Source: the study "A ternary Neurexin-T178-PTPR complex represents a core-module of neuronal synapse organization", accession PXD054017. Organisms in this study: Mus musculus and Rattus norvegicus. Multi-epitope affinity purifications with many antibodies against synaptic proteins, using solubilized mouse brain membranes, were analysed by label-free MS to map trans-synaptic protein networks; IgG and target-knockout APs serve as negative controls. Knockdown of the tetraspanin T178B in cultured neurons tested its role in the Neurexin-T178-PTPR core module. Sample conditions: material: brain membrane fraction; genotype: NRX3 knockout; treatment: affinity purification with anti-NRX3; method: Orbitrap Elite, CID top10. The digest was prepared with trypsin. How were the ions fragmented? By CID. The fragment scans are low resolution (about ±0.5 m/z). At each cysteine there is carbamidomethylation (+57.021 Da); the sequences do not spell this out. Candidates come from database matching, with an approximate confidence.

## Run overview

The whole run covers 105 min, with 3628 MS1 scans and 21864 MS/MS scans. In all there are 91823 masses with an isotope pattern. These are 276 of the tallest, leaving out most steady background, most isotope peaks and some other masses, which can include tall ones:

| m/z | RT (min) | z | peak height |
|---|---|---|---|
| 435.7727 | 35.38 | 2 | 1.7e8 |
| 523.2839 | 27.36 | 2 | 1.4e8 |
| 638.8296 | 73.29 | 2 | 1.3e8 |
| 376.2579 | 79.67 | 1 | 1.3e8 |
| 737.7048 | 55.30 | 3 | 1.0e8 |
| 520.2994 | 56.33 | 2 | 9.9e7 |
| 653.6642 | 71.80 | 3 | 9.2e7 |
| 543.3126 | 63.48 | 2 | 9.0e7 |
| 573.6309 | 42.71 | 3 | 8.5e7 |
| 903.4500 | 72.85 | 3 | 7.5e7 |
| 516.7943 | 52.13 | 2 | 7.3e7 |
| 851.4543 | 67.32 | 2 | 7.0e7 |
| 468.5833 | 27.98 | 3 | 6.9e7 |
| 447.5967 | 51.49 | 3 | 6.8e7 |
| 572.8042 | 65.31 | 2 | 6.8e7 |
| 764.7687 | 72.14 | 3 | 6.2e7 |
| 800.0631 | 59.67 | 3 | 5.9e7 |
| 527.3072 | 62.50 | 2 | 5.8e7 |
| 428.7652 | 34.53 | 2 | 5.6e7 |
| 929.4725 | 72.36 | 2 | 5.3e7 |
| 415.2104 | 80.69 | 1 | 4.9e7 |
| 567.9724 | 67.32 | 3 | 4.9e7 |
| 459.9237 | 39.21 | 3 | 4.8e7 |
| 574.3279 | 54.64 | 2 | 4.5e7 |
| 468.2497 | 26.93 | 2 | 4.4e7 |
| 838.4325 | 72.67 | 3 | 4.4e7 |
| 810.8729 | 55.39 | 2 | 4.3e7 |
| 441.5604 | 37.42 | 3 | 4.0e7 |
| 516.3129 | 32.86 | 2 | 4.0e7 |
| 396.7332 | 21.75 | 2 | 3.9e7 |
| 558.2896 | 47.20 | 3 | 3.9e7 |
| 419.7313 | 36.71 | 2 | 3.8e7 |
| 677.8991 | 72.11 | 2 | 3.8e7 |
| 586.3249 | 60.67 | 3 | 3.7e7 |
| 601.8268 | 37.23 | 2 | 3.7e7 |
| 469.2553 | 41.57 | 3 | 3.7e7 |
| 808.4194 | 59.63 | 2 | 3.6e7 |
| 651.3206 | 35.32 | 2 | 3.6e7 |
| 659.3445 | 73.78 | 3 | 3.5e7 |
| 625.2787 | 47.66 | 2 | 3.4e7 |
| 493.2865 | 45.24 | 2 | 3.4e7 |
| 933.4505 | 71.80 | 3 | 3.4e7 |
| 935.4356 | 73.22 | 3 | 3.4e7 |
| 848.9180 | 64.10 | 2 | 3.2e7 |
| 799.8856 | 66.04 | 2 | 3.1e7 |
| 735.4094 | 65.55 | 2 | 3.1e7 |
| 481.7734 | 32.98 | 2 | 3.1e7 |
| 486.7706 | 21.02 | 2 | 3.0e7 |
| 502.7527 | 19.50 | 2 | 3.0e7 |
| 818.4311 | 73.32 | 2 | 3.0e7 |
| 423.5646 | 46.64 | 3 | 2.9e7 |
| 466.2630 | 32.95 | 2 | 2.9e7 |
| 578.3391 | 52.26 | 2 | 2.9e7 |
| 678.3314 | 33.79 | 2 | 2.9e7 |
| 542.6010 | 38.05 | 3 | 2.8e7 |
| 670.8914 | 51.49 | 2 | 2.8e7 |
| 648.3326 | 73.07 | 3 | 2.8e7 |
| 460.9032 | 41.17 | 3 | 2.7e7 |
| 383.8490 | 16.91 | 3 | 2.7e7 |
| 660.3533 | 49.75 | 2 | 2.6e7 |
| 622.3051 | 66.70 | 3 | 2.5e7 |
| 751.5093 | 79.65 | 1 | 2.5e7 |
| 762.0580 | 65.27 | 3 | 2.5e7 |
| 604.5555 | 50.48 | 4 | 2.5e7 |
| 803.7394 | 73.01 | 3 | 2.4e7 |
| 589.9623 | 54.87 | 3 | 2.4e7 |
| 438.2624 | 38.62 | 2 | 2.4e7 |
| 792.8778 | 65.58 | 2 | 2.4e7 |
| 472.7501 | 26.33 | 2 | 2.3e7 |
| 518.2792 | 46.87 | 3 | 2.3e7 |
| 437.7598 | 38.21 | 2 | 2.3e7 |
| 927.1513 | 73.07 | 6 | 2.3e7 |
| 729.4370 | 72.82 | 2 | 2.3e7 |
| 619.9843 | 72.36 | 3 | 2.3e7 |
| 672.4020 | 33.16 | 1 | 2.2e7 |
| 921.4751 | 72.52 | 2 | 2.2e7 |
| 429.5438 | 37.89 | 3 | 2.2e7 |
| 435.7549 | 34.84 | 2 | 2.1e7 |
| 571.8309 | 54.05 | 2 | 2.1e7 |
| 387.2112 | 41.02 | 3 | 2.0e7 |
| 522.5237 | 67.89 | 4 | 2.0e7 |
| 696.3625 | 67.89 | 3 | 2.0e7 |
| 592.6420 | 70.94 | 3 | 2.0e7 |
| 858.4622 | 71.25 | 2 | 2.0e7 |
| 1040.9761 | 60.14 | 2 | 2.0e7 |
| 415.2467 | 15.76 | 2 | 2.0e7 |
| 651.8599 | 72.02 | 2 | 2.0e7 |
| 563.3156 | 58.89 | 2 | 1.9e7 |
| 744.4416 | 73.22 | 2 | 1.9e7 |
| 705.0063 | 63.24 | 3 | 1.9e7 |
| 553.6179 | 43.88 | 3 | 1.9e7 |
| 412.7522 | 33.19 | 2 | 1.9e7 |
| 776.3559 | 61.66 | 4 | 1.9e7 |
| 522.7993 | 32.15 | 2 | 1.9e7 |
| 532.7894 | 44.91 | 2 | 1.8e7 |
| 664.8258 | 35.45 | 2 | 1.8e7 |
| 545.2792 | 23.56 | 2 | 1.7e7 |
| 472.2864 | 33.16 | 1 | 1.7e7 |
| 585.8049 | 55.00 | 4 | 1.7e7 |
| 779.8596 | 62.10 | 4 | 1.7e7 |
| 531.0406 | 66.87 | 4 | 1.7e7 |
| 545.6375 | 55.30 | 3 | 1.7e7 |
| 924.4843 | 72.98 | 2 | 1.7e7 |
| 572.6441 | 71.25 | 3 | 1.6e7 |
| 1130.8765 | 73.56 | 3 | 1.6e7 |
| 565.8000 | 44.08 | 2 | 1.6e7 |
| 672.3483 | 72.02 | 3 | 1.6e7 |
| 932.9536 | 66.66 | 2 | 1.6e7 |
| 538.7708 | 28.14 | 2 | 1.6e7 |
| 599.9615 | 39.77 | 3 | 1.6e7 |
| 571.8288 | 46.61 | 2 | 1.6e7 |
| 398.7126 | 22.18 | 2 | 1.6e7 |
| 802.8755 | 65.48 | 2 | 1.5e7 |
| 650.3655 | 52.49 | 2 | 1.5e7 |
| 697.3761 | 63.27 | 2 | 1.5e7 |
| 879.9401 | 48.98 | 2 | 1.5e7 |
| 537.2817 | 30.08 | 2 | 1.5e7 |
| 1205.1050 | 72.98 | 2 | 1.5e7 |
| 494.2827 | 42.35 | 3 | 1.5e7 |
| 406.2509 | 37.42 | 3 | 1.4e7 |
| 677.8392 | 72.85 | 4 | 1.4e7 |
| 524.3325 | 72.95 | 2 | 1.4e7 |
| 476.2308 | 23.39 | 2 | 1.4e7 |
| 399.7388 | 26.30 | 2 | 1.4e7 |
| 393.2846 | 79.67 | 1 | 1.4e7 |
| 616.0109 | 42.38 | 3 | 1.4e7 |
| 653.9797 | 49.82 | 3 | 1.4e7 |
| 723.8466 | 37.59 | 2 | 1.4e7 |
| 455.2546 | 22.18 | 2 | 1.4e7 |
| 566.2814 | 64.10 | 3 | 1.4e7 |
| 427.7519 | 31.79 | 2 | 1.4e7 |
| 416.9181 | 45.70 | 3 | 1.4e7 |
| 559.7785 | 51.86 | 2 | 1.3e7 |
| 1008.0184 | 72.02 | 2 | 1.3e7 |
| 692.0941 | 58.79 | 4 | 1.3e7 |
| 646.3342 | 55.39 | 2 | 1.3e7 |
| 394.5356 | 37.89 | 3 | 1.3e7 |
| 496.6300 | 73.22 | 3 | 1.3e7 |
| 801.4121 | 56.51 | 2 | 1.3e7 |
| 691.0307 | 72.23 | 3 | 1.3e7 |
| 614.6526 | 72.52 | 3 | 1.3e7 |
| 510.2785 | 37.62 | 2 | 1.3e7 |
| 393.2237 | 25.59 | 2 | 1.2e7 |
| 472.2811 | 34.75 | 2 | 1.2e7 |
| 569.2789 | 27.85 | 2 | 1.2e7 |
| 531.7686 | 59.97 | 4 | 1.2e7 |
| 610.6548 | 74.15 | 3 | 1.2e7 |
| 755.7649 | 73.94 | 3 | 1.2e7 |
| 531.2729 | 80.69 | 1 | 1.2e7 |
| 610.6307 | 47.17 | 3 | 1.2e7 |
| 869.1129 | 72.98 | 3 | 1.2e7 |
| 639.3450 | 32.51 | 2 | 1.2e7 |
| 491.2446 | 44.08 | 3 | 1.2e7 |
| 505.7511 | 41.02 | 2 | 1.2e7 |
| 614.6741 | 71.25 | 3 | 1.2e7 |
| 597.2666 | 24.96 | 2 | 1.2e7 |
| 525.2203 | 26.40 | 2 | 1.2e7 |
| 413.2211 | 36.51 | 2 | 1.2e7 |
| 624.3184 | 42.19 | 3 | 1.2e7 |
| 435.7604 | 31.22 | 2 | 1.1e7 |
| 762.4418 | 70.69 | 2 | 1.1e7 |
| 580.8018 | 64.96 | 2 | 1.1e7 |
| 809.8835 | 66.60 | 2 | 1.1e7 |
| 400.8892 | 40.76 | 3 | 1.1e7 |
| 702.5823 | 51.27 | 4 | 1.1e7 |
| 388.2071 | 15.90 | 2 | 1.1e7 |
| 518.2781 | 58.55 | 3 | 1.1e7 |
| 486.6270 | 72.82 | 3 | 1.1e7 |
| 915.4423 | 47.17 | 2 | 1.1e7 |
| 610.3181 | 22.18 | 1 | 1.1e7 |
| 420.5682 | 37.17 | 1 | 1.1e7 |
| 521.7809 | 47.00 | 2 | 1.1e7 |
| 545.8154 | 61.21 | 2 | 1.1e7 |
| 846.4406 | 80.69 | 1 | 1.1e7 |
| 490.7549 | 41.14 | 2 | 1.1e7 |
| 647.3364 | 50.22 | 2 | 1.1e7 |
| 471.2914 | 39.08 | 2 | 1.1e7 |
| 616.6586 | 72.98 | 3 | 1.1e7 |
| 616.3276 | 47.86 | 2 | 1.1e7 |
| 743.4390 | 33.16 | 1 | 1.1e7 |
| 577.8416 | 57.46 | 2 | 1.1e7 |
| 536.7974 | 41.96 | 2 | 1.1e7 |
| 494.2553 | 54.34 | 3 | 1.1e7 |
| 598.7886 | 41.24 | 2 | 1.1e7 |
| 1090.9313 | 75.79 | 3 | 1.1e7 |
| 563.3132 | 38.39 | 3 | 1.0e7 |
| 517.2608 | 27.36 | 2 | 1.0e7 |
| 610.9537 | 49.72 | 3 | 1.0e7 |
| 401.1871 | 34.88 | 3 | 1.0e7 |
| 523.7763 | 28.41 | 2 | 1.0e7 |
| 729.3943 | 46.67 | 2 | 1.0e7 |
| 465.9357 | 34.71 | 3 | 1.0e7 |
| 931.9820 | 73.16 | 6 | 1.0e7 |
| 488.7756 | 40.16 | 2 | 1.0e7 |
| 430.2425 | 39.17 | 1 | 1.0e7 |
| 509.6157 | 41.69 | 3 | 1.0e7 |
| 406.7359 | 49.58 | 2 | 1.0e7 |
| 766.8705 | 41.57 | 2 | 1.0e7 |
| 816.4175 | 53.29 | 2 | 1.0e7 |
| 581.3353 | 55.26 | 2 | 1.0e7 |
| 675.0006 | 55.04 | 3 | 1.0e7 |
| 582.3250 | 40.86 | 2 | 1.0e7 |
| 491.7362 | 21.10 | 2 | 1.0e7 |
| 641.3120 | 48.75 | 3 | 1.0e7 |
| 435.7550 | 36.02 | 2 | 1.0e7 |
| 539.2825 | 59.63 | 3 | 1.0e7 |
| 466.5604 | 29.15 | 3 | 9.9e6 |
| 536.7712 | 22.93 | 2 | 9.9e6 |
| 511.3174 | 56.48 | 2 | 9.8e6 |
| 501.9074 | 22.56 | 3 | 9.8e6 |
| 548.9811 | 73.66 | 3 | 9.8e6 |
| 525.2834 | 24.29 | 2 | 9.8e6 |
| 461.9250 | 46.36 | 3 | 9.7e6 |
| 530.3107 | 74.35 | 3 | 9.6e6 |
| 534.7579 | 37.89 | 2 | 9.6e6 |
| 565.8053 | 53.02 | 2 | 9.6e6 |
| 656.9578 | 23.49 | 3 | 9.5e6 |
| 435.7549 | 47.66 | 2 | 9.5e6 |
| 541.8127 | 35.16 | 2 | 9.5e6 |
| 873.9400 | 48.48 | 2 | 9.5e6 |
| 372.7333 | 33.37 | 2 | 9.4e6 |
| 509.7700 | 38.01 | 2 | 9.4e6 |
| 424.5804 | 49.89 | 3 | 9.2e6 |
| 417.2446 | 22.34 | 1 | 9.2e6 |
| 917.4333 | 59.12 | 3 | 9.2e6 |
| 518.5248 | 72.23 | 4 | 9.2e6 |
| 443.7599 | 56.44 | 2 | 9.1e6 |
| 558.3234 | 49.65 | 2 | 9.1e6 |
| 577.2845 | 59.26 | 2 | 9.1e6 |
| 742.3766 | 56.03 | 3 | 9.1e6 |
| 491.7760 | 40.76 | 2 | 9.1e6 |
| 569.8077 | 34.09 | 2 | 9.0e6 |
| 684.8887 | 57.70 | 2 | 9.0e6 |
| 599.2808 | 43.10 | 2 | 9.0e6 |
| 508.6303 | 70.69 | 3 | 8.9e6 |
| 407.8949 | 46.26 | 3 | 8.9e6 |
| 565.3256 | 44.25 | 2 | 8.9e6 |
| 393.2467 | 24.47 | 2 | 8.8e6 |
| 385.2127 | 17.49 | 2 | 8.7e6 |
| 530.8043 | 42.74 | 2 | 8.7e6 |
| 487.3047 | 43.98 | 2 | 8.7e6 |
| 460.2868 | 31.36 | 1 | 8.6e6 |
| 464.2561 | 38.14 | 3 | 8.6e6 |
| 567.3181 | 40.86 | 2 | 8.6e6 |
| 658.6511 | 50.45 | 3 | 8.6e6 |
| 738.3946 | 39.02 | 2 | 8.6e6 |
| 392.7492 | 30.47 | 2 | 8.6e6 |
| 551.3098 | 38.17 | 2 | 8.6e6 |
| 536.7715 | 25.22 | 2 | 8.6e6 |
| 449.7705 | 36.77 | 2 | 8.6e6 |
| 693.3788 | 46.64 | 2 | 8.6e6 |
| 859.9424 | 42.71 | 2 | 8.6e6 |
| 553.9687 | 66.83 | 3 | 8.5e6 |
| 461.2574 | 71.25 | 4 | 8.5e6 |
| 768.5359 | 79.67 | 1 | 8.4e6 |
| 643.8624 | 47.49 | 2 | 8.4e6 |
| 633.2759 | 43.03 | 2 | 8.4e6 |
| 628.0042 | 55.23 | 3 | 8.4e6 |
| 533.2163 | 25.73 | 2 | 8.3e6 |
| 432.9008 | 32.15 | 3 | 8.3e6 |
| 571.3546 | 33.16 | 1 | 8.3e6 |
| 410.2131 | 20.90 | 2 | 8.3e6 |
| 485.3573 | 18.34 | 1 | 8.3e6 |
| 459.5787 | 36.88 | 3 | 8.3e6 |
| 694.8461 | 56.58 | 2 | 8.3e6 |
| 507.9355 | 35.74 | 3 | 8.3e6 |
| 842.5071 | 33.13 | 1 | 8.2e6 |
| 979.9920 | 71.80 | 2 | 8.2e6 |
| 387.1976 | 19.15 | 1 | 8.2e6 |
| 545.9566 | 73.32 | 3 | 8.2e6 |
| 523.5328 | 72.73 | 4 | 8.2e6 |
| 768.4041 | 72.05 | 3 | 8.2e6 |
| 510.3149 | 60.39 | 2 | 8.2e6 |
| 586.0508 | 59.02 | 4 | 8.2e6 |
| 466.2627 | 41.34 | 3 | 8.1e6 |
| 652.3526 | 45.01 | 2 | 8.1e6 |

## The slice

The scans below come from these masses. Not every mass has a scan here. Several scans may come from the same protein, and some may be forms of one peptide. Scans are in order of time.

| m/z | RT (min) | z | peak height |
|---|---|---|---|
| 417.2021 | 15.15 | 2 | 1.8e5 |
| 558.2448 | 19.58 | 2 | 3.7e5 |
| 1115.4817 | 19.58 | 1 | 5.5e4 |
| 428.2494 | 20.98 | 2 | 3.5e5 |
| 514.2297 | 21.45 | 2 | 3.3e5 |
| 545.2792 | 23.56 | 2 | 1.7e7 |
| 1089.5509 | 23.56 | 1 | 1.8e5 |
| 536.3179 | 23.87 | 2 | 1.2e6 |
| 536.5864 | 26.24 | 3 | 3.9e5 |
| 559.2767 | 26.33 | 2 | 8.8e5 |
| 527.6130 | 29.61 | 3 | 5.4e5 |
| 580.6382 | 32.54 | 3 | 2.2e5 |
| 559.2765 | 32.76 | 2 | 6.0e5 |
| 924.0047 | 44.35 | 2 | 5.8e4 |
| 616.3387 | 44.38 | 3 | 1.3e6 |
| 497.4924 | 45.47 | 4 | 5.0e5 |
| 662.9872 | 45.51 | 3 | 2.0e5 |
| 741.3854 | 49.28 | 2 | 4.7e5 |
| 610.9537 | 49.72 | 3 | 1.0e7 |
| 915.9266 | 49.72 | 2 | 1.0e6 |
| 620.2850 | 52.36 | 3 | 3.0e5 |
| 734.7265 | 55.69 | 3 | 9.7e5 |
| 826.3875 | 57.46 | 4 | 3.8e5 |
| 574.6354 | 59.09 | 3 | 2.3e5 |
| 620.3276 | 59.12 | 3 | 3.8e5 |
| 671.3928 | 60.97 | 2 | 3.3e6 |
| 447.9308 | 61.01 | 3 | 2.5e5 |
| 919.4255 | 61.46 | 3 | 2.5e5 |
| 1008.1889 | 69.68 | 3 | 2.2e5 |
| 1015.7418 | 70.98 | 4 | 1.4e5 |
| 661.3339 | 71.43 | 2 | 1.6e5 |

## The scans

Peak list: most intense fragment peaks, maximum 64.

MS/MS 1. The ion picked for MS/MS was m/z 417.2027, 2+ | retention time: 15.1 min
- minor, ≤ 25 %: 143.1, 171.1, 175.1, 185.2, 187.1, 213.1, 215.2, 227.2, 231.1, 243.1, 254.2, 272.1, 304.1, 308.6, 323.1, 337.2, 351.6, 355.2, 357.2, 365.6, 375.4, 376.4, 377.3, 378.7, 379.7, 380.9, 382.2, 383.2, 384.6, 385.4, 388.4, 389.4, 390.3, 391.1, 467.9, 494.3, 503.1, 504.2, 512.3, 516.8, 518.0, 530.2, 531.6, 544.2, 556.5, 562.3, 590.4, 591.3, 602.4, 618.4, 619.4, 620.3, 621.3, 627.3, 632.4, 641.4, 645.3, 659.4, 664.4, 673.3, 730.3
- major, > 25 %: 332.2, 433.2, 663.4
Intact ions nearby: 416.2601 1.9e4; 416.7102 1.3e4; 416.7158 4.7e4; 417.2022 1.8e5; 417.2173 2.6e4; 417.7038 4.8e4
Top candidate: GITEEER (confidence 99%)
Ions assigned: a2 at 143.1, b2 at 171.1, y1 at 175.1, b3 at 272.1, y2 at 304.1, y5-18^2 at 323.1, y5^2 at 332.2, b4-18 at 383.2, y3 at 433.2, b5-18 at 512.3, y4-18 at 544.2, y4 at 562.3, b6-18 at 641.4, y5-18 at 645.3, b6 at 659.4, y5 at 663.4, y5+i at 664.4

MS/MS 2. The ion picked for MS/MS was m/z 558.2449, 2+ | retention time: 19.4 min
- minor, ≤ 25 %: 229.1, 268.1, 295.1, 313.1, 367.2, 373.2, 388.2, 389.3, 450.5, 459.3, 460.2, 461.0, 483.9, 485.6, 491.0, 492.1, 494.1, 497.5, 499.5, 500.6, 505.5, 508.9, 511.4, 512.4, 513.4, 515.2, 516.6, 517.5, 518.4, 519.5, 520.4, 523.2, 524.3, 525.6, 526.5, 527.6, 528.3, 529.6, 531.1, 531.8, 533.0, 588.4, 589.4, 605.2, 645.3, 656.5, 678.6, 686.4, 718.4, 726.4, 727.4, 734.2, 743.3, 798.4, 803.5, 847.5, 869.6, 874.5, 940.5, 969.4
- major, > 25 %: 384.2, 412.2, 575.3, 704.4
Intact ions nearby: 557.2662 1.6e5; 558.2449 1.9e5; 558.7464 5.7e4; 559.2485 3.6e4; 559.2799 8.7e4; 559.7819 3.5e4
Top candidate: (pyro)-QSNVEDSPEK (confidence 99%)
Ions assigned: b3-18 at 295.1, b3 at 313.1, y3 at 373.2, a4 at 384.2, b4 at 412.2, y4 at 460.2, b5-18 at 523.2, b5-17 at 524.3, y5 at 575.3, y6-18 at 686.4, y6 at 704.4, b7-17 at 726.4, b7 at 743.3, b9 at 969.4

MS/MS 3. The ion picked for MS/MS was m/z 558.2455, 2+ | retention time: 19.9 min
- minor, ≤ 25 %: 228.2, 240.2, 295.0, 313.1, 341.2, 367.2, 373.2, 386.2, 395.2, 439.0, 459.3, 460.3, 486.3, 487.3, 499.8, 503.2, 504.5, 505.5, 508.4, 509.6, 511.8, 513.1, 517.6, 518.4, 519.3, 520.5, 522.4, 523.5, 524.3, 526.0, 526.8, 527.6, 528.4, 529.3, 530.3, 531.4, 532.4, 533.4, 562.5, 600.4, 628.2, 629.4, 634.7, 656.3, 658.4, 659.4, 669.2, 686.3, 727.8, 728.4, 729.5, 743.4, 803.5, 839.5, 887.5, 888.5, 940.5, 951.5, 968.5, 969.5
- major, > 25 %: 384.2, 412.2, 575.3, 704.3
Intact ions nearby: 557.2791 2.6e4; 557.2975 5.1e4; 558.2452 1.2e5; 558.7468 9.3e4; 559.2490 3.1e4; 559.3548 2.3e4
Same precursor as scan 2. Recurring here: that scan's b3, b4, b7, b9, y3, y4, y5 and y6.
Top candidate: (pyro)-QSNVEDSPEK (confidence 99%)
Ions assigned: b3-18 at 295.0, b3 at 313.1, y3 at 373.2, a4 at 384.2, b4-17 at 395.2, b4 at 412.2, y4 at 460.3, y5 at 575.3, b6 at 656.3, y6-18 at 686.3, y6 at 704.3, b7 at 743.4, y7 at 803.5, b9-18 at 951.5, b9 at 969.5

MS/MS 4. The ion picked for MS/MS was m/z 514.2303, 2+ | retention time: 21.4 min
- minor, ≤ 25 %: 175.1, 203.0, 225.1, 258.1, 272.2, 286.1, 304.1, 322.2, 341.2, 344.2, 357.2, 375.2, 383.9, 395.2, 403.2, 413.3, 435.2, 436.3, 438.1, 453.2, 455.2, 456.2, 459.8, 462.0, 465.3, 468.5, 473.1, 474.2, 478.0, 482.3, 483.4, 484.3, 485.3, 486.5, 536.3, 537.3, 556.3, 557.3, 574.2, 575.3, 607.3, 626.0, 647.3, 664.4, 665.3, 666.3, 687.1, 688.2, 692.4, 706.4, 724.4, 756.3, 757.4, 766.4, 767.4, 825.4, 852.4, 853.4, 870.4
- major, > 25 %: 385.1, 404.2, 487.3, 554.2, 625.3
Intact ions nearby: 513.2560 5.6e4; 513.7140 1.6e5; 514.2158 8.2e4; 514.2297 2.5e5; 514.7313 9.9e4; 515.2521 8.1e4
Top candidate: SDTVATMM(ox)R (confidence 98%)
Ions assigned: b2 at 203.0, b3-18 at 286.1, b3 at 304.1, y2 at 322.2, a4 at 375.2, b4-18 at 385.1, b4 at 403.2, y7-18^2 at 404.2, y7^2 at 413.3, y3-18 at 435.2, y3 at 453.2, b5-18 at 456.2, b5 at 474.2, y4-18 at 536.3, y4 at 554.2, b6-18 at 557.3, b6 at 575.3, y5-18 at 607.3, y5 at 625.3, b7-18 at 688.2, y6 at 724.4, b8 at 853.4

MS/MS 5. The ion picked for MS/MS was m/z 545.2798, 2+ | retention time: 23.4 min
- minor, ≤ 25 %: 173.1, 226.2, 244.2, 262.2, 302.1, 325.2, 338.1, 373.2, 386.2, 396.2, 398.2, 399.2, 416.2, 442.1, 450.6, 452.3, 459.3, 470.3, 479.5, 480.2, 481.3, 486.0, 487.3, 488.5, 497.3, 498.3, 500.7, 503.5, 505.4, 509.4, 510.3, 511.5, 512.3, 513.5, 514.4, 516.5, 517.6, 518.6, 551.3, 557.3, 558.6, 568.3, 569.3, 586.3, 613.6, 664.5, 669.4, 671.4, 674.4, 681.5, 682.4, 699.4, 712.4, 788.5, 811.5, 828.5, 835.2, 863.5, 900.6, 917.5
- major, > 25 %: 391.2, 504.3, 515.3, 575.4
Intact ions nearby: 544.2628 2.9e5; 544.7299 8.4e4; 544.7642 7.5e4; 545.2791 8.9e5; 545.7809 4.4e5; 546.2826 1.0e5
Top candidate: TAENVAIESR (confidence 99%)
Ions assigned: b2 at 173.1, y2 at 262.2, b3 at 302.1, y3 at 391.2, b4-17 at 399.2, b4 at 416.2, y8^2 at 459.3, b5-18 at 497.3, b5-17 at 498.3, y4 at 504.3, y4+i at 505.4, b5 at 515.3, b5+i at 516.5, b6-18 at 568.3, b6-17 at 569.3, y5 at 575.4, b6 at 586.3, y6 at 674.4, b7-17 at 682.4, b7 at 699.4, y7 at 788.5, b8-17 at 811.5, b8 at 828.5, y8-17 at 900.6, y8 at 917.5

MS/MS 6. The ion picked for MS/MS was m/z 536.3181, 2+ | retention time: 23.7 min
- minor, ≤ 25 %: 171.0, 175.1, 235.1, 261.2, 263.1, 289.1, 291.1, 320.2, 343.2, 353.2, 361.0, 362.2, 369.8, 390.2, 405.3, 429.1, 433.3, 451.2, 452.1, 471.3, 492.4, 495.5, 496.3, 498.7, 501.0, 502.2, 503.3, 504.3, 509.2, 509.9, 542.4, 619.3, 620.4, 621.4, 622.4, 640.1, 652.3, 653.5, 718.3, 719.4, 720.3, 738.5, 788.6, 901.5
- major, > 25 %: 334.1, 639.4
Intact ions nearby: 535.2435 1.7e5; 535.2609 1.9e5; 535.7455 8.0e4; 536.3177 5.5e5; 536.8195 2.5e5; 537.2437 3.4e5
Top candidate: AVYVPAKPAR (confidence 99%)
Ions assigned: y6^2 at 320.2, b3 at 334.1, y3 at 343.2, y7^2 at 369.8, a4 at 405.3, b4 at 433.3, y8^2 at 451.2, y4 at 471.3, y9^2 at 501.0, y5 at 542.4, y6 at 639.4, y7 at 738.5, y8 at 901.5

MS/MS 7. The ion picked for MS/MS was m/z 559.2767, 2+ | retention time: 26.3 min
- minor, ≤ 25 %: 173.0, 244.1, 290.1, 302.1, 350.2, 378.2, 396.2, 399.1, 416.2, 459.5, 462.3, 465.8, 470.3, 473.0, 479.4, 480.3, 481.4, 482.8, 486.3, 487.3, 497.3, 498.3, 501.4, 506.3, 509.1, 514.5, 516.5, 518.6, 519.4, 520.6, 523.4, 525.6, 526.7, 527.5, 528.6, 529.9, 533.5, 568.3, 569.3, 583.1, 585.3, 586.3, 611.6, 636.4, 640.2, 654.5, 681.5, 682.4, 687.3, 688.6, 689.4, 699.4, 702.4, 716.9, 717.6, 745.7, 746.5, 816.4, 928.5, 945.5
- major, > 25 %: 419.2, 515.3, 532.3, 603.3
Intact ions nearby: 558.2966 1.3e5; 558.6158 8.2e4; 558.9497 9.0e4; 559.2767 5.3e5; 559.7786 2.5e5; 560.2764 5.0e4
Against scan 5, the neutral mass is about 27.99 Da heavier. The peaks in common include scan 5's b2, b3, b4, b5 and b7. Moved by the same mass: scan 5's y2 to 290.1, y3 to 419.2, y4 to 532.3, y5 to 603.3, y6 to 702.4.
Top candidate: TAENVAIES(fo)R (confidence 85%)
Ions assigned: b2 at 173.0, y2 at 290.1, b3 at 302.1, b4-17 at 399.1, b4 at 416.2, y3 at 419.2, a5 at 487.3, b5-18 at 497.3, b5-17 at 498.3, b5 at 515.3, b5+i at 516.5, y4 at 532.3, y4+i at 533.5, b6-18 at 568.3, b6-17 at 569.3, y5-18 at 585.3, y5 at 603.3, b7-17 at 682.4, b7 at 699.4, y6 at 702.4, y7 at 816.4, y8-17 at 928.5, y8 at 945.5

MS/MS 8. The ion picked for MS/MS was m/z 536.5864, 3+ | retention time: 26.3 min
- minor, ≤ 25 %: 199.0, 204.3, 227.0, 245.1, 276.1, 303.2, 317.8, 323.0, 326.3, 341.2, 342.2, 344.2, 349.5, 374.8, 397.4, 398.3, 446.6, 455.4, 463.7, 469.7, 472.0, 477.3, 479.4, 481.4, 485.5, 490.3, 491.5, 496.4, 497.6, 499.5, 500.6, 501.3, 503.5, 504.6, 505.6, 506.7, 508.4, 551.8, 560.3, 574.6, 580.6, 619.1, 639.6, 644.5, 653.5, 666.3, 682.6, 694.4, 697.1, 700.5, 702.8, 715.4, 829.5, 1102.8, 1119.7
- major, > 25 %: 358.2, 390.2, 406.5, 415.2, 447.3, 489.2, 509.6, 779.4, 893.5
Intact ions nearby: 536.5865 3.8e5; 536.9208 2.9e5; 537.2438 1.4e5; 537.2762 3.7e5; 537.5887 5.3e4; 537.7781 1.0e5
Top candidate: RGQM(ox)PENPYSEVGK (confidence 99%)
Ions assigned: y2 at 204.3, b4^2 at 245.1, y3 at 303.2, b6^2 at 358.2, y7^2 at 390.2, b7-18^2 at 406.5, b7^2 at 415.2, y8^2 at 447.3, b8^2 at 463.7, b4 at 489.2, b4+i at 490.3, y5-18 at 501.3, y10^2 at 560.3, b11-18^2 at 644.5, b11^2 at 653.5, b12^2 at 702.8, b6 at 715.4, y7 at 779.4, b7 at 829.5, y8 at 893.5, y10 at 1119.7

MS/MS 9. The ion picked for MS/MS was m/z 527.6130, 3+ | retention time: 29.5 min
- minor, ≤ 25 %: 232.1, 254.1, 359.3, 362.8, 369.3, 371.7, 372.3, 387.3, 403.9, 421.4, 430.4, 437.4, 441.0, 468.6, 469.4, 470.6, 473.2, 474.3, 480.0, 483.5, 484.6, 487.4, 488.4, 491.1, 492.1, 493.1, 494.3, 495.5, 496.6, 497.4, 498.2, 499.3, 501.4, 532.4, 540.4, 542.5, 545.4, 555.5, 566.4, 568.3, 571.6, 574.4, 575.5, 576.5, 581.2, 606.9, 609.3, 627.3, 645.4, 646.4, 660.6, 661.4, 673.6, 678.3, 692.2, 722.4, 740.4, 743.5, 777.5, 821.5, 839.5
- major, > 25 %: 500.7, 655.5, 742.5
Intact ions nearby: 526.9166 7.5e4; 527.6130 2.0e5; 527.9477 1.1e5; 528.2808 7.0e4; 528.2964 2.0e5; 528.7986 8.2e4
Top candidate: (fo)-DKPEEIVPASKPSR (confidence 70%) or DK(fo)PEEIVPASKPSR (confidence 15%)
Localization is not certain.
Ions assigned for the first candidate: b2-18 at 254.1, y3 at 359.3, y7^2 at 371.7, y4 at 487.4, y5 at 574.4, y11^2 at 606.9, b5-18 at 609.3, b5 at 627.3, y6 at 645.4, y6+i at 646.4, y12^2 at 655.5, b12^2 at 660.6, b6-18 at 722.4, b6 at 740.4, y7 at 742.5, y7+i at 743.5, b7 at 839.5

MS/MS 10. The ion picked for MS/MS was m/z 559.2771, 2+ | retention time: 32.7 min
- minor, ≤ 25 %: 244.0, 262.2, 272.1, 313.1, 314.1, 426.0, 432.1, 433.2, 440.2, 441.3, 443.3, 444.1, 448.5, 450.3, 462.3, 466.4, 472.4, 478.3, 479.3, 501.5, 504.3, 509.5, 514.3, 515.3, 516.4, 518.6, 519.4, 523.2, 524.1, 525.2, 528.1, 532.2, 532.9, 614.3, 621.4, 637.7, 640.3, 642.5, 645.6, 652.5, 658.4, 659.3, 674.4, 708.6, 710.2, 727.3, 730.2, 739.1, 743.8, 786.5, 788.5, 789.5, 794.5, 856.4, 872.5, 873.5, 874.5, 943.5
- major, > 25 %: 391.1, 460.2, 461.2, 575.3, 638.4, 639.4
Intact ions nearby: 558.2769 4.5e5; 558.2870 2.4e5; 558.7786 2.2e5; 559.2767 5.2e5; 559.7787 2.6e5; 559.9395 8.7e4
Compared with scan 5, the neutral mass is about 27.99 Da heavier. Recurring here: scan 5's y2, y3, y4, y5, y6 and y7. Moved by the same mass: that scan's b4 to 444.1, b6 to 614.3, b7 to 727.3, b8 to 856.4.
Top candidate: (fo)-TAENVAIESR (confidence 75%) or T(fo)AENVAIESR (confidence 10%)
Localization is not certain.
Ions assigned for the first candidate: y2 at 262.2, y3 at 391.1, b4 at 444.1, y4 at 504.3, b5-18 at 525.2, y5 at 575.3, b6 at 614.3, y6 at 674.4, b7 at 727.3, y7 at 788.5, b8 at 856.4, b9 at 943.5

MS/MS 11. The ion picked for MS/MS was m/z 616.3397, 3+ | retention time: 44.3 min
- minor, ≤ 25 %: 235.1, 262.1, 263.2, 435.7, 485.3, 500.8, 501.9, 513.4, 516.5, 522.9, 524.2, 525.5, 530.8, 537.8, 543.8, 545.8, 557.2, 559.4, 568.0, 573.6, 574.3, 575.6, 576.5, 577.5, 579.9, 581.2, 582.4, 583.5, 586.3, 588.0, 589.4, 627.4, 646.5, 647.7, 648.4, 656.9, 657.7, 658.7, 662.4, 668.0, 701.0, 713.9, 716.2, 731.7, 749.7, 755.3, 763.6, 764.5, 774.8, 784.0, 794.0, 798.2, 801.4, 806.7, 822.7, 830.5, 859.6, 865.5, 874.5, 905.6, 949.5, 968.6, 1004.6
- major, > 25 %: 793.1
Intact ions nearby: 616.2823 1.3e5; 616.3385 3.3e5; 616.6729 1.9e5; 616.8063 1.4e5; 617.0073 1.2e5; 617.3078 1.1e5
Top candidate: VYGTIKPAFN(deam)QNPVVAK (confidence 85%) or VYGTIKPAFNQ(deam)NPVVAK (confidence 5%)
Localization is not certain.
Ions assigned for the first candidate: a2 at 235.1, b2 at 263.2, y5 at 513.4, y12^2 at 657.7, y13^2 at 713.9, y7 at 755.3, y14^2 at 764.5, y15-18^2 at 784.0, y15^2 at 793.1, y16^2 at 874.5

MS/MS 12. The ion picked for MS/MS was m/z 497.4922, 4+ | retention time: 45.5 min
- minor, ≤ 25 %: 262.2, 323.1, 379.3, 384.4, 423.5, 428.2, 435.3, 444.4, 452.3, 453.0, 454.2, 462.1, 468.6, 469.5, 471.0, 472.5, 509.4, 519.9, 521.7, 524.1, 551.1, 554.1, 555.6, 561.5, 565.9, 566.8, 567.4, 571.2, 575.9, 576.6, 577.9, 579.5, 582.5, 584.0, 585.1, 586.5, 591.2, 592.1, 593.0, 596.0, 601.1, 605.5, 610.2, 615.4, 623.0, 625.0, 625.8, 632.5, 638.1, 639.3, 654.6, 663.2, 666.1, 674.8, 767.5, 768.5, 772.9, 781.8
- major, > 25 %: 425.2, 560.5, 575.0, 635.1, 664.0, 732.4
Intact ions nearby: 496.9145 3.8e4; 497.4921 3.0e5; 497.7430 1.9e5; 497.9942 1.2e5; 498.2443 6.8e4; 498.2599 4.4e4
Top candidate: RELDRFSLDSEDVYSR (confidence 99%)
Ions assigned: y2 at 262.2, y3 at 425.2, b8^2 at 509.4, y4 at 524.1, b9^2 at 566.8, y5 at 639.3, b11^2 at 674.8, b12^2 at 732.4, b13^2 at 781.8

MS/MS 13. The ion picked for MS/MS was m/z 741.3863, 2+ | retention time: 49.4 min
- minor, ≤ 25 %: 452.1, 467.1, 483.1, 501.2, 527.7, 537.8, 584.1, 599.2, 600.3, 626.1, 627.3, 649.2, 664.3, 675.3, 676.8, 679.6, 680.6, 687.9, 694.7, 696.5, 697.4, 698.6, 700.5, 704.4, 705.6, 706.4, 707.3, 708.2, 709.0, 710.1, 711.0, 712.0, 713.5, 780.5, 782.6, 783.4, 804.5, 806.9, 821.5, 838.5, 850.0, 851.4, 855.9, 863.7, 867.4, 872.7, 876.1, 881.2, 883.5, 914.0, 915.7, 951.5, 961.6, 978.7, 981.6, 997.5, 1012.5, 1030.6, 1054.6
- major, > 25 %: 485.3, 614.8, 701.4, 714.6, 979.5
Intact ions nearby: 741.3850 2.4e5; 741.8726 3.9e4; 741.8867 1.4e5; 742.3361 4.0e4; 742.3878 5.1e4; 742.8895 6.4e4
Top candidate: (pyro)-QGIAVM(ox)TPTVPGSPK (confidence 90%)
Ions assigned: y5 at 485.3, b6 at 599.2, y14-18^2 at 676.8, b7 at 700.5, y8 at 782.6, y8+i at 783.4, y9 at 883.5, b10-18 at 979.5, b10 at 997.5, y10-18 at 1012.5, y10 at 1030.6

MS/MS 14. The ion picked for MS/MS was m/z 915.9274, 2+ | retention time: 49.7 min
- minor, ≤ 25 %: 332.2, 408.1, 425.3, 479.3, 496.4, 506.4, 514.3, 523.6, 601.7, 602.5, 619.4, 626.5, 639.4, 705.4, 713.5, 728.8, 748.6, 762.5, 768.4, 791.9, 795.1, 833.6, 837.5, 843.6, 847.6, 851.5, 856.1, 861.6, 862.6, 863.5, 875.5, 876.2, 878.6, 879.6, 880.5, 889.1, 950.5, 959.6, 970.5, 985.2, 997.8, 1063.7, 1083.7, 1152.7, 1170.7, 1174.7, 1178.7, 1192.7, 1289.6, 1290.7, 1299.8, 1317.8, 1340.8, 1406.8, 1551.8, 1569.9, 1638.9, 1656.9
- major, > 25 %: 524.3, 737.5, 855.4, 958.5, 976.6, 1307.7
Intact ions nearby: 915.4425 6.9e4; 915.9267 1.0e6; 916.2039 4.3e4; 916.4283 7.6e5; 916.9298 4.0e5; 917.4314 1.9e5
Compared with scan 12, this peptide measures about 156.10 Da lighter. Shared peaks include that scan's y3, y4 and y5.
Top candidate: ELDRFSLDSEDVYSR (confidence 99%)
Ions assigned: y3 at 425.3, b4-18 at 496.4, y4-18 at 506.4, b4 at 514.3, y4 at 524.3, y5 at 639.4, y12^2 at 737.5, b6 at 748.6, y6 at 768.4, y13^2 at 795.1, a7 at 833.6, y7-18 at 837.5, b7-18 at 843.6, y14^2 at 851.5, y7 at 855.4, b7 at 861.6, b8-18 at 958.5, y8 at 970.5, b8 at 976.6, b9 at 1063.7, y9 at 1083.7, y10-18 at 1152.7, y10 at 1170.7, b10-18 at 1174.7, b10 at 1192.7, b11-18 at 1289.6, y11-18 at 1299.8, b11 at 1307.7, y11 at 1317.8, b12 at 1406.8, b13-18 at 1551.8, b13 at 1569.9, b14-18 at 1638.9, b14 at 1656.9

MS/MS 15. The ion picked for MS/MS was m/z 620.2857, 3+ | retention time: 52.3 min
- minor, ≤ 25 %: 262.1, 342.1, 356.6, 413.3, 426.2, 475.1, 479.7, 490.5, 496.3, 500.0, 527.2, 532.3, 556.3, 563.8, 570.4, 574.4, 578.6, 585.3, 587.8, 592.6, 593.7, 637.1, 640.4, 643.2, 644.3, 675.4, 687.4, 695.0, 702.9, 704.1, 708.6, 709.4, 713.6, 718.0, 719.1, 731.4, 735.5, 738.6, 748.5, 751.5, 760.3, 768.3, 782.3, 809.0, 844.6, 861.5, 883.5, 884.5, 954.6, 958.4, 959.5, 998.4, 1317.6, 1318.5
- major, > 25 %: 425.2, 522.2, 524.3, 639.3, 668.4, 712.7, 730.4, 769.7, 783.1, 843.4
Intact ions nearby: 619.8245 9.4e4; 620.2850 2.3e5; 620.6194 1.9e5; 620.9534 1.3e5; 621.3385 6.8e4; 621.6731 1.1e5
Compared with scan 14, this peptide measures about 28.00 Da heavier. Shared peaks include that scan's b6, b7, y3, y4, y5 and y6. Moved by the same mass, divided by the ion's charge: that scan's y7 to 883.5, y8 to 998.4, y12^2 to 751.5, y13^2 to 809.0.
Top candidate: ELDRFSLDS(fo)EDVYSR (confidence 90%)
Ions assigned: y2 at 262.1, y3 at 425.2, y3+i at 426.2, b4-18 at 496.3, y8^2 at 500.0, y4 at 524.3, y9^2 at 556.3, y5 at 639.3, y5+i at 640.4, b11^2 at 668.4, b12^2 at 718.0, b6-18 at 730.4, b6 at 748.5, y12^2 at 751.5, y6 at 768.3, y13^2 at 809.0, b7 at 861.5, y7 at 883.5, y7+i at 884.5, b8-18 at 958.4, b8-18+i at 959.5, y8 at 998.4

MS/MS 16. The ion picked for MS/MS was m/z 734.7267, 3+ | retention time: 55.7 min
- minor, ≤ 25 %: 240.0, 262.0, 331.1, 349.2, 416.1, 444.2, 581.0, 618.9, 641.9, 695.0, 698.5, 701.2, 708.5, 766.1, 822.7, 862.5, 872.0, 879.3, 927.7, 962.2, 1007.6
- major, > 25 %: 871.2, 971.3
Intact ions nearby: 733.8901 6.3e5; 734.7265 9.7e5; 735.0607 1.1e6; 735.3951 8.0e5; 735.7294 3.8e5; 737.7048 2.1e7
Top candidate: TCSIPIPTIIVKEPSTSSSGK (confidence 90%)
Ions assigned: b3-18 at 331.1, b4-18 at 444.2, y17^3 at 581.0, y20-18^3 at 695.0, y15^2 at 766.1, y16^2 at 822.7, y17^2 at 871.2, y18^2 at 927.7, y19^2 at 971.3

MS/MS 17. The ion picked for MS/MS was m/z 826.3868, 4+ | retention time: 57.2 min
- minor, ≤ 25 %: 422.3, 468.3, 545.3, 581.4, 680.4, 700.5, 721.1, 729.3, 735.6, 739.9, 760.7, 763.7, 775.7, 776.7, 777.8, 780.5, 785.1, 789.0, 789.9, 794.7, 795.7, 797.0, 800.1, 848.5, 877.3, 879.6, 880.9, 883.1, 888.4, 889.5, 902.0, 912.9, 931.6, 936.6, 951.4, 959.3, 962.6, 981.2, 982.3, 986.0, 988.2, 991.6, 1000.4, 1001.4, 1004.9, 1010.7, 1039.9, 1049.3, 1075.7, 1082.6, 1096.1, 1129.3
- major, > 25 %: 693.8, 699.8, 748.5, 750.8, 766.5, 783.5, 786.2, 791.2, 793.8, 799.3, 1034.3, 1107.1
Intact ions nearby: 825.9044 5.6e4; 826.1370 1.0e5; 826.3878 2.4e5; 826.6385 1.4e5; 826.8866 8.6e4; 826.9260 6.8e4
Top candidate: MQASKFPEEGGFGDEDETEQPLLPTPGAAPR via the M+1 peak (confidence 55%)
Ions assigned: y8 at 766.5, y15^2 at 789.0, y9 at 879.6, b20^2 at 1107.1

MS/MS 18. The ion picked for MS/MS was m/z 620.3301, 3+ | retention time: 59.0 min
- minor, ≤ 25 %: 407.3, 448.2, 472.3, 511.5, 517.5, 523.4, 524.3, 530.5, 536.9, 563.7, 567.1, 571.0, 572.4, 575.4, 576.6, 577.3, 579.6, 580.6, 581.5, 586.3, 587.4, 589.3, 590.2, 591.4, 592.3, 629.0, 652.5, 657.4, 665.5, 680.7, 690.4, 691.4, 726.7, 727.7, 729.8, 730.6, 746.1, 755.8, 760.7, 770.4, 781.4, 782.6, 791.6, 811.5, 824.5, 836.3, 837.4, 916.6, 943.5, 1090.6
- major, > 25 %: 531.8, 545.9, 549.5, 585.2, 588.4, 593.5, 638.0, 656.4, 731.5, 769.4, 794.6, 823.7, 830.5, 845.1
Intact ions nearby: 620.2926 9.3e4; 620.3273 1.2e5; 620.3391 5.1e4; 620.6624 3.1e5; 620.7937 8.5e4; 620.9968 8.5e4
Top candidate: GITEEERQFLAPPMLK (confidence 99%)
Ions assigned: b8^2 at 472.3, b9^2 at 545.9, y5 at 585.2, y5+i at 586.3, b10-18^2 at 593.5, b11^2 at 638.0, y6 at 656.4, y6+i at 657.4, y11^2 at 665.5, y12^2 at 729.8, y7 at 769.4, y7+i at 770.4, y13^2 at 794.6, y14^2 at 845.1, y8 at 916.6, b8 at 943.5, b9 at 1090.6

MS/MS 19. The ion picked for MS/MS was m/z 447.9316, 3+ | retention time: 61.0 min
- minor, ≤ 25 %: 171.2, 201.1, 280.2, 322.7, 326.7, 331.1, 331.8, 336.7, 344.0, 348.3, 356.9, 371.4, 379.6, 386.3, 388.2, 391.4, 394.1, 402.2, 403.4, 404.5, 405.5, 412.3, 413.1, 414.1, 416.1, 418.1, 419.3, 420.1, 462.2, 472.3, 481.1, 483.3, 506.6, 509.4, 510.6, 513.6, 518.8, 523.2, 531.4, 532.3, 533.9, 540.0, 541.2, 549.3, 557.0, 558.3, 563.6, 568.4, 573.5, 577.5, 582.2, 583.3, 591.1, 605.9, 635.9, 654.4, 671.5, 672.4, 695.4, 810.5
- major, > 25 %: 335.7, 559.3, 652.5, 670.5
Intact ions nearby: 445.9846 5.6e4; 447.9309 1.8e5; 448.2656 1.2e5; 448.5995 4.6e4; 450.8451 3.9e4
Top candidate: TCSIPIPTIIVK (confidence 95%)
Ions assigned: b5^2 at 280.2, y6^2 at 335.7, b4 at 462.2, y4 at 472.3, b10-18^2 at 540.0, b5 at 559.3, y5 at 573.5, y6 at 670.5, y6+i at 671.5, b6 at 672.4

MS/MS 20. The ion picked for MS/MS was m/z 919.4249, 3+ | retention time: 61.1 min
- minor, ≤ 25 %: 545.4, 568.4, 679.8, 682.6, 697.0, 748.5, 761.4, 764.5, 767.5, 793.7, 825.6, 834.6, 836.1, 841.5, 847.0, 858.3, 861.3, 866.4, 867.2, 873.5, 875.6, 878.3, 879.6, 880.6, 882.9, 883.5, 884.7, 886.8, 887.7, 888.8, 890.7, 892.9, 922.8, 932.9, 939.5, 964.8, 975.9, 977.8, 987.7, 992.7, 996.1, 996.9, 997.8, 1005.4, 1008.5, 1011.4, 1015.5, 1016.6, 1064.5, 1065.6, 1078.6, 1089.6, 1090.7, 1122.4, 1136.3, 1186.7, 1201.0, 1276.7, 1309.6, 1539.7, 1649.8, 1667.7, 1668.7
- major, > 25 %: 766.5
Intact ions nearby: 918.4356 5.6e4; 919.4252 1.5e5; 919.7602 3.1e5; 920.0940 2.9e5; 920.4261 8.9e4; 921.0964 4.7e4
Top candidate: FPEEGGFGDEDETEQPLLPTPGAAPR (confidence 90%)
Ions assigned: y11^2 at 545.4, y6 at 568.4, y8-18 at 748.5, b14-18^2 at 761.4, b7 at 764.5, y8 at 766.5, y8+i at 767.5, b15^2 at 834.6, y9 at 879.6, y9+i at 880.6, b16^2 at 882.9, b17^2 at 939.5, y10 at 992.7, b18^2 at 996.1, b10 at 1065.6, y11 at 1089.6, y11+i at 1090.7, b12 at 1309.6, b14 at 1539.7, b15 at 1667.7, b15+i at 1668.7

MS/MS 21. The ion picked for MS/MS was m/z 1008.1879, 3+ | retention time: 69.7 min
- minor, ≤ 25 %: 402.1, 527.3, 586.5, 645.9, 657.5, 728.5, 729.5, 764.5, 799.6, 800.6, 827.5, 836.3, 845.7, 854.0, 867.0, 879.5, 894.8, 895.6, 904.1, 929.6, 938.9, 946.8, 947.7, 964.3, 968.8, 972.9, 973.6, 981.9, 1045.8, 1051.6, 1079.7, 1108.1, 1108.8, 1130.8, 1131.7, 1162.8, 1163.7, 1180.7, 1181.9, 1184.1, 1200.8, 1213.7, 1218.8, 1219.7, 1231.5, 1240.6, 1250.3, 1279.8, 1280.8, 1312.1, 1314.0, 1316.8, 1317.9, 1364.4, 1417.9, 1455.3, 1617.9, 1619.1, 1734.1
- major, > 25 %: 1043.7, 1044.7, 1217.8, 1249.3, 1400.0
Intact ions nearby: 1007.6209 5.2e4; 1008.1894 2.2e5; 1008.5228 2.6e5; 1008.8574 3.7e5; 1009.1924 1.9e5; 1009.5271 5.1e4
Top candidate: PQATEPGQLRPDDSLTVSSPFAAAIAGAVR (confidence 99%)
Ions assigned: b5 at 527.3, y6 at 586.5, b12^2 at 645.9, y7 at 657.5, y8 at 728.5, y9 at 799.6, y9+i at 800.6, b16^2 at 854.0, y18^2 at 867.0, b17-18^2 or b17-17^2 at 894.8, y10-17 at 929.6, y10 at 946.8, y20^2 at 972.9, b19-18^2 or b19-17^2 at 981.9, y11 at 1043.7, y11+i at 1044.7, y12 at 1130.8, y12+i at 1131.7, y13 at 1217.8, y13+i at 1218.8, y14 at 1316.8, y14+i at 1317.9, y15 at 1417.9, y17 at 1617.9

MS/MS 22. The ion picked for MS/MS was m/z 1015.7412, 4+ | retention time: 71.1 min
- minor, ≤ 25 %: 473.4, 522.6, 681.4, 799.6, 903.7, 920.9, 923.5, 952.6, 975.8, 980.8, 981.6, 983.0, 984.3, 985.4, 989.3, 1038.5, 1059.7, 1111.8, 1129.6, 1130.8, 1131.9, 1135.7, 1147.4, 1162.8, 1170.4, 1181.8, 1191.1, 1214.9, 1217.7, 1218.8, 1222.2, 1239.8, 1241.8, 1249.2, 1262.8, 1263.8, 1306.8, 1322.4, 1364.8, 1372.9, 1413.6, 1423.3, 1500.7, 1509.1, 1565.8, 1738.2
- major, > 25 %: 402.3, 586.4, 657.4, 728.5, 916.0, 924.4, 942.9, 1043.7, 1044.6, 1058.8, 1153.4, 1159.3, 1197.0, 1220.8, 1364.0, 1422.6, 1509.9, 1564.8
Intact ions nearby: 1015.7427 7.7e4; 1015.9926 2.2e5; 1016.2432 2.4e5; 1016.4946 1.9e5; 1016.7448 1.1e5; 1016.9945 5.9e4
Compared with scan 21, the neutral mass is about 1037.39 Da heavier. The peaks in common include that scan's y6, y7, y8, y9, y11, y12 and y13. Shifted by that mass, divided by the ion's charge: scan 21's b5 to 1564.8 (b15 here), b16^2 to 1372.9 (b26^2 here).
Top candidate: SSQGSSM(ox)EIDPQATEPGQLRPDDSLTVSSPFAAAIAGAVR (confidence 99%)
Ions assigned: y4 at 402.3, y5 at 473.4, y6 at 586.4, y7 at 657.4, b7 at 681.4, y8 at 728.5, y9 at 799.6, b9 at 923.5, y19^2 or b18^2 at 924.4, b10 at 1038.5, y11 at 1043.7, y11+i at 1044.6, b20^2 at 1058.8, y12 at 1130.8, y12+i at 1131.9, b11 at 1135.7, y23-18^2 at 1162.8, y13 at 1217.7, y13+i at 1218.8, b23^2 at 1222.2, y25-18^2 at 1239.8, b25^2 at 1322.4, y27^2 at 1364.0, b26^2 at 1372.9, b27^2 at 1422.6, b29^2 at 1509.1, b15 at 1564.8, b15+i at 1565.8, b34^2 at 1738.2

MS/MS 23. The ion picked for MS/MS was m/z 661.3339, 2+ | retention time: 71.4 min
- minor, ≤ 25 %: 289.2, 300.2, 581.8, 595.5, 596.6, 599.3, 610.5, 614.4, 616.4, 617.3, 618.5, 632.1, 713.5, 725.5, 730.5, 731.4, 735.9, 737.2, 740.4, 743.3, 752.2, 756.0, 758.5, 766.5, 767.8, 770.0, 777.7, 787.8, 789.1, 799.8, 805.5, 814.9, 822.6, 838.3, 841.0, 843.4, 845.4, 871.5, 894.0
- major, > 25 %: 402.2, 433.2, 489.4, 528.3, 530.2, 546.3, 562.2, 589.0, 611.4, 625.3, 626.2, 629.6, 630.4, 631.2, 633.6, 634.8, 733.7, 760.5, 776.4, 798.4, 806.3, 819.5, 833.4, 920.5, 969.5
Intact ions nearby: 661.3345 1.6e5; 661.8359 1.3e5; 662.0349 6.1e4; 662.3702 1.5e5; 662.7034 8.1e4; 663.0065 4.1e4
Against scan 1, this peptide measures about 488.26 Da heavier. Shared peaks include scan 1's y3 and y4. Moved by the same mass: that scan's b3 to 760.5 (b7 here).
Top candidate: (fo)-IFLSGITEEER (confidence 90%)
Ions assigned: b2 at 289.2, b3 at 402.2, y3 at 433.2, b4 at 489.4, b5-18 at 528.3, b5 at 546.3, y4 at 562.2, b7 at 760.5, y6 at 776.4, y7 at 833.4, b8-18 at 871.5, y8 at 920.5

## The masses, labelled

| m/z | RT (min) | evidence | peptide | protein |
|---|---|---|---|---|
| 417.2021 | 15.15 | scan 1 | GITEEER | Shank2 |
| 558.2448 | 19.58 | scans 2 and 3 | (pyro)-QSNVEDSPEK | Shank2 |
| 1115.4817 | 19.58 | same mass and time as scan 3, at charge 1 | (pyro)-QSNVEDSPEK | Shank2 |
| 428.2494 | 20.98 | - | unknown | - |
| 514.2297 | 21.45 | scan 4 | SDTVATMM(ox)R | Shank2 |
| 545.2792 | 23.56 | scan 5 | TAENVAIESR | Shank2 |
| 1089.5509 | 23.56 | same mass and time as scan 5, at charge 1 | TAENVAIESR | Shank2 |
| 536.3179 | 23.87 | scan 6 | AVYVPAKPAR | Shank2 |
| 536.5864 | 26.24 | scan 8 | RGQM(ox)PENPYSEVGK | Shank2 |
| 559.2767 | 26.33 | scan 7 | TAENVAIES(fo)R | Shank2 |
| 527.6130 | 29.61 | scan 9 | (fo)-DKPEEIVPASKPSR (site uncertain) | Shank2 |
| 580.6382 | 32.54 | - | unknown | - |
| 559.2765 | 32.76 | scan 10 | (fo)-TAENVAIESR (site uncertain) | Shank2 |
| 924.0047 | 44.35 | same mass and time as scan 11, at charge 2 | VYGTIKPAFN(deam)QNPVVAK (site uncertain) | Shank2 |
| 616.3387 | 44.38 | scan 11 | VYGTIKPAFN(deam)QNPVVAK (site uncertain) | Shank2 |
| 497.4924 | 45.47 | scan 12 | RELDRFSLDSEDVYSR | Shank2 |
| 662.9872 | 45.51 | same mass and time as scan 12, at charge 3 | RELDRFSLDSEDVYSR | Shank2 |
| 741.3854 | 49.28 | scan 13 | (pyro)-QGIAVM(ox)TPTVPGSPK | Shank2 |
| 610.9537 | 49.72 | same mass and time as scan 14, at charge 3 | ELDRFSLDSEDVYSR | Shank2 |
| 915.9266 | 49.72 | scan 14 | ELDRFSLDSEDVYSR | Shank2 |
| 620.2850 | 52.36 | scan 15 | ELDRFSLDS(fo)EDVYSR | Shank2 |
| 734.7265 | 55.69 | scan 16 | TCSIPIPTIIVKEPSTSSSGK | Shank2 |
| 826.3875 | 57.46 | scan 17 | MQASKFPEEGGFGDEDETEQPLLPTPGAAPR via the M+1 peak (uncertain) | Shank2, if the peptide is right |
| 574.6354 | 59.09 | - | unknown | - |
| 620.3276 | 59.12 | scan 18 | GITEEERQFLAPPMLK | Shank2 |
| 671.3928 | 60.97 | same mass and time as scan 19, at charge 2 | TCSIPIPTIIVK | Shank2 |
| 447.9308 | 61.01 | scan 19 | TCSIPIPTIIVK | Shank2 |
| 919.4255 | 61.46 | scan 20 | FPEEGGFGDEDETEQPLLPTPGAAPR | Shank2 |
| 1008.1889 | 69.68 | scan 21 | PQATEPGQLRPDDSLTVSSPFAAAIAGAVR | Shank2 |
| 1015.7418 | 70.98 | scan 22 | SSQGSSM(ox)EIDPQATEPGQLRPDDSLTVSSPFAAAIAGAVR | Shank2 |
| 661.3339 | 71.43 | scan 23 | (fo)-IFLSGITEEER | Shank2 |

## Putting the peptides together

- Scans 1, 2, 3, 4, 5, 6, 7, 8, 9, 10, 11, 12, 13, 14, 15, 16, 18, 19, 20, 21, 22 and 23: 18 peptides of SH3 and multiple ankyrin repeat domains protein 2 (Shank2, Q80Z38, Mus musculus). These scans cover residues 395-418, 444-458, 479-498, 541-557, 564-572, 580-595, 607-620, 625-634, 642-712 and 751-776 of its 1476 residues. Scan 17 may belong here too.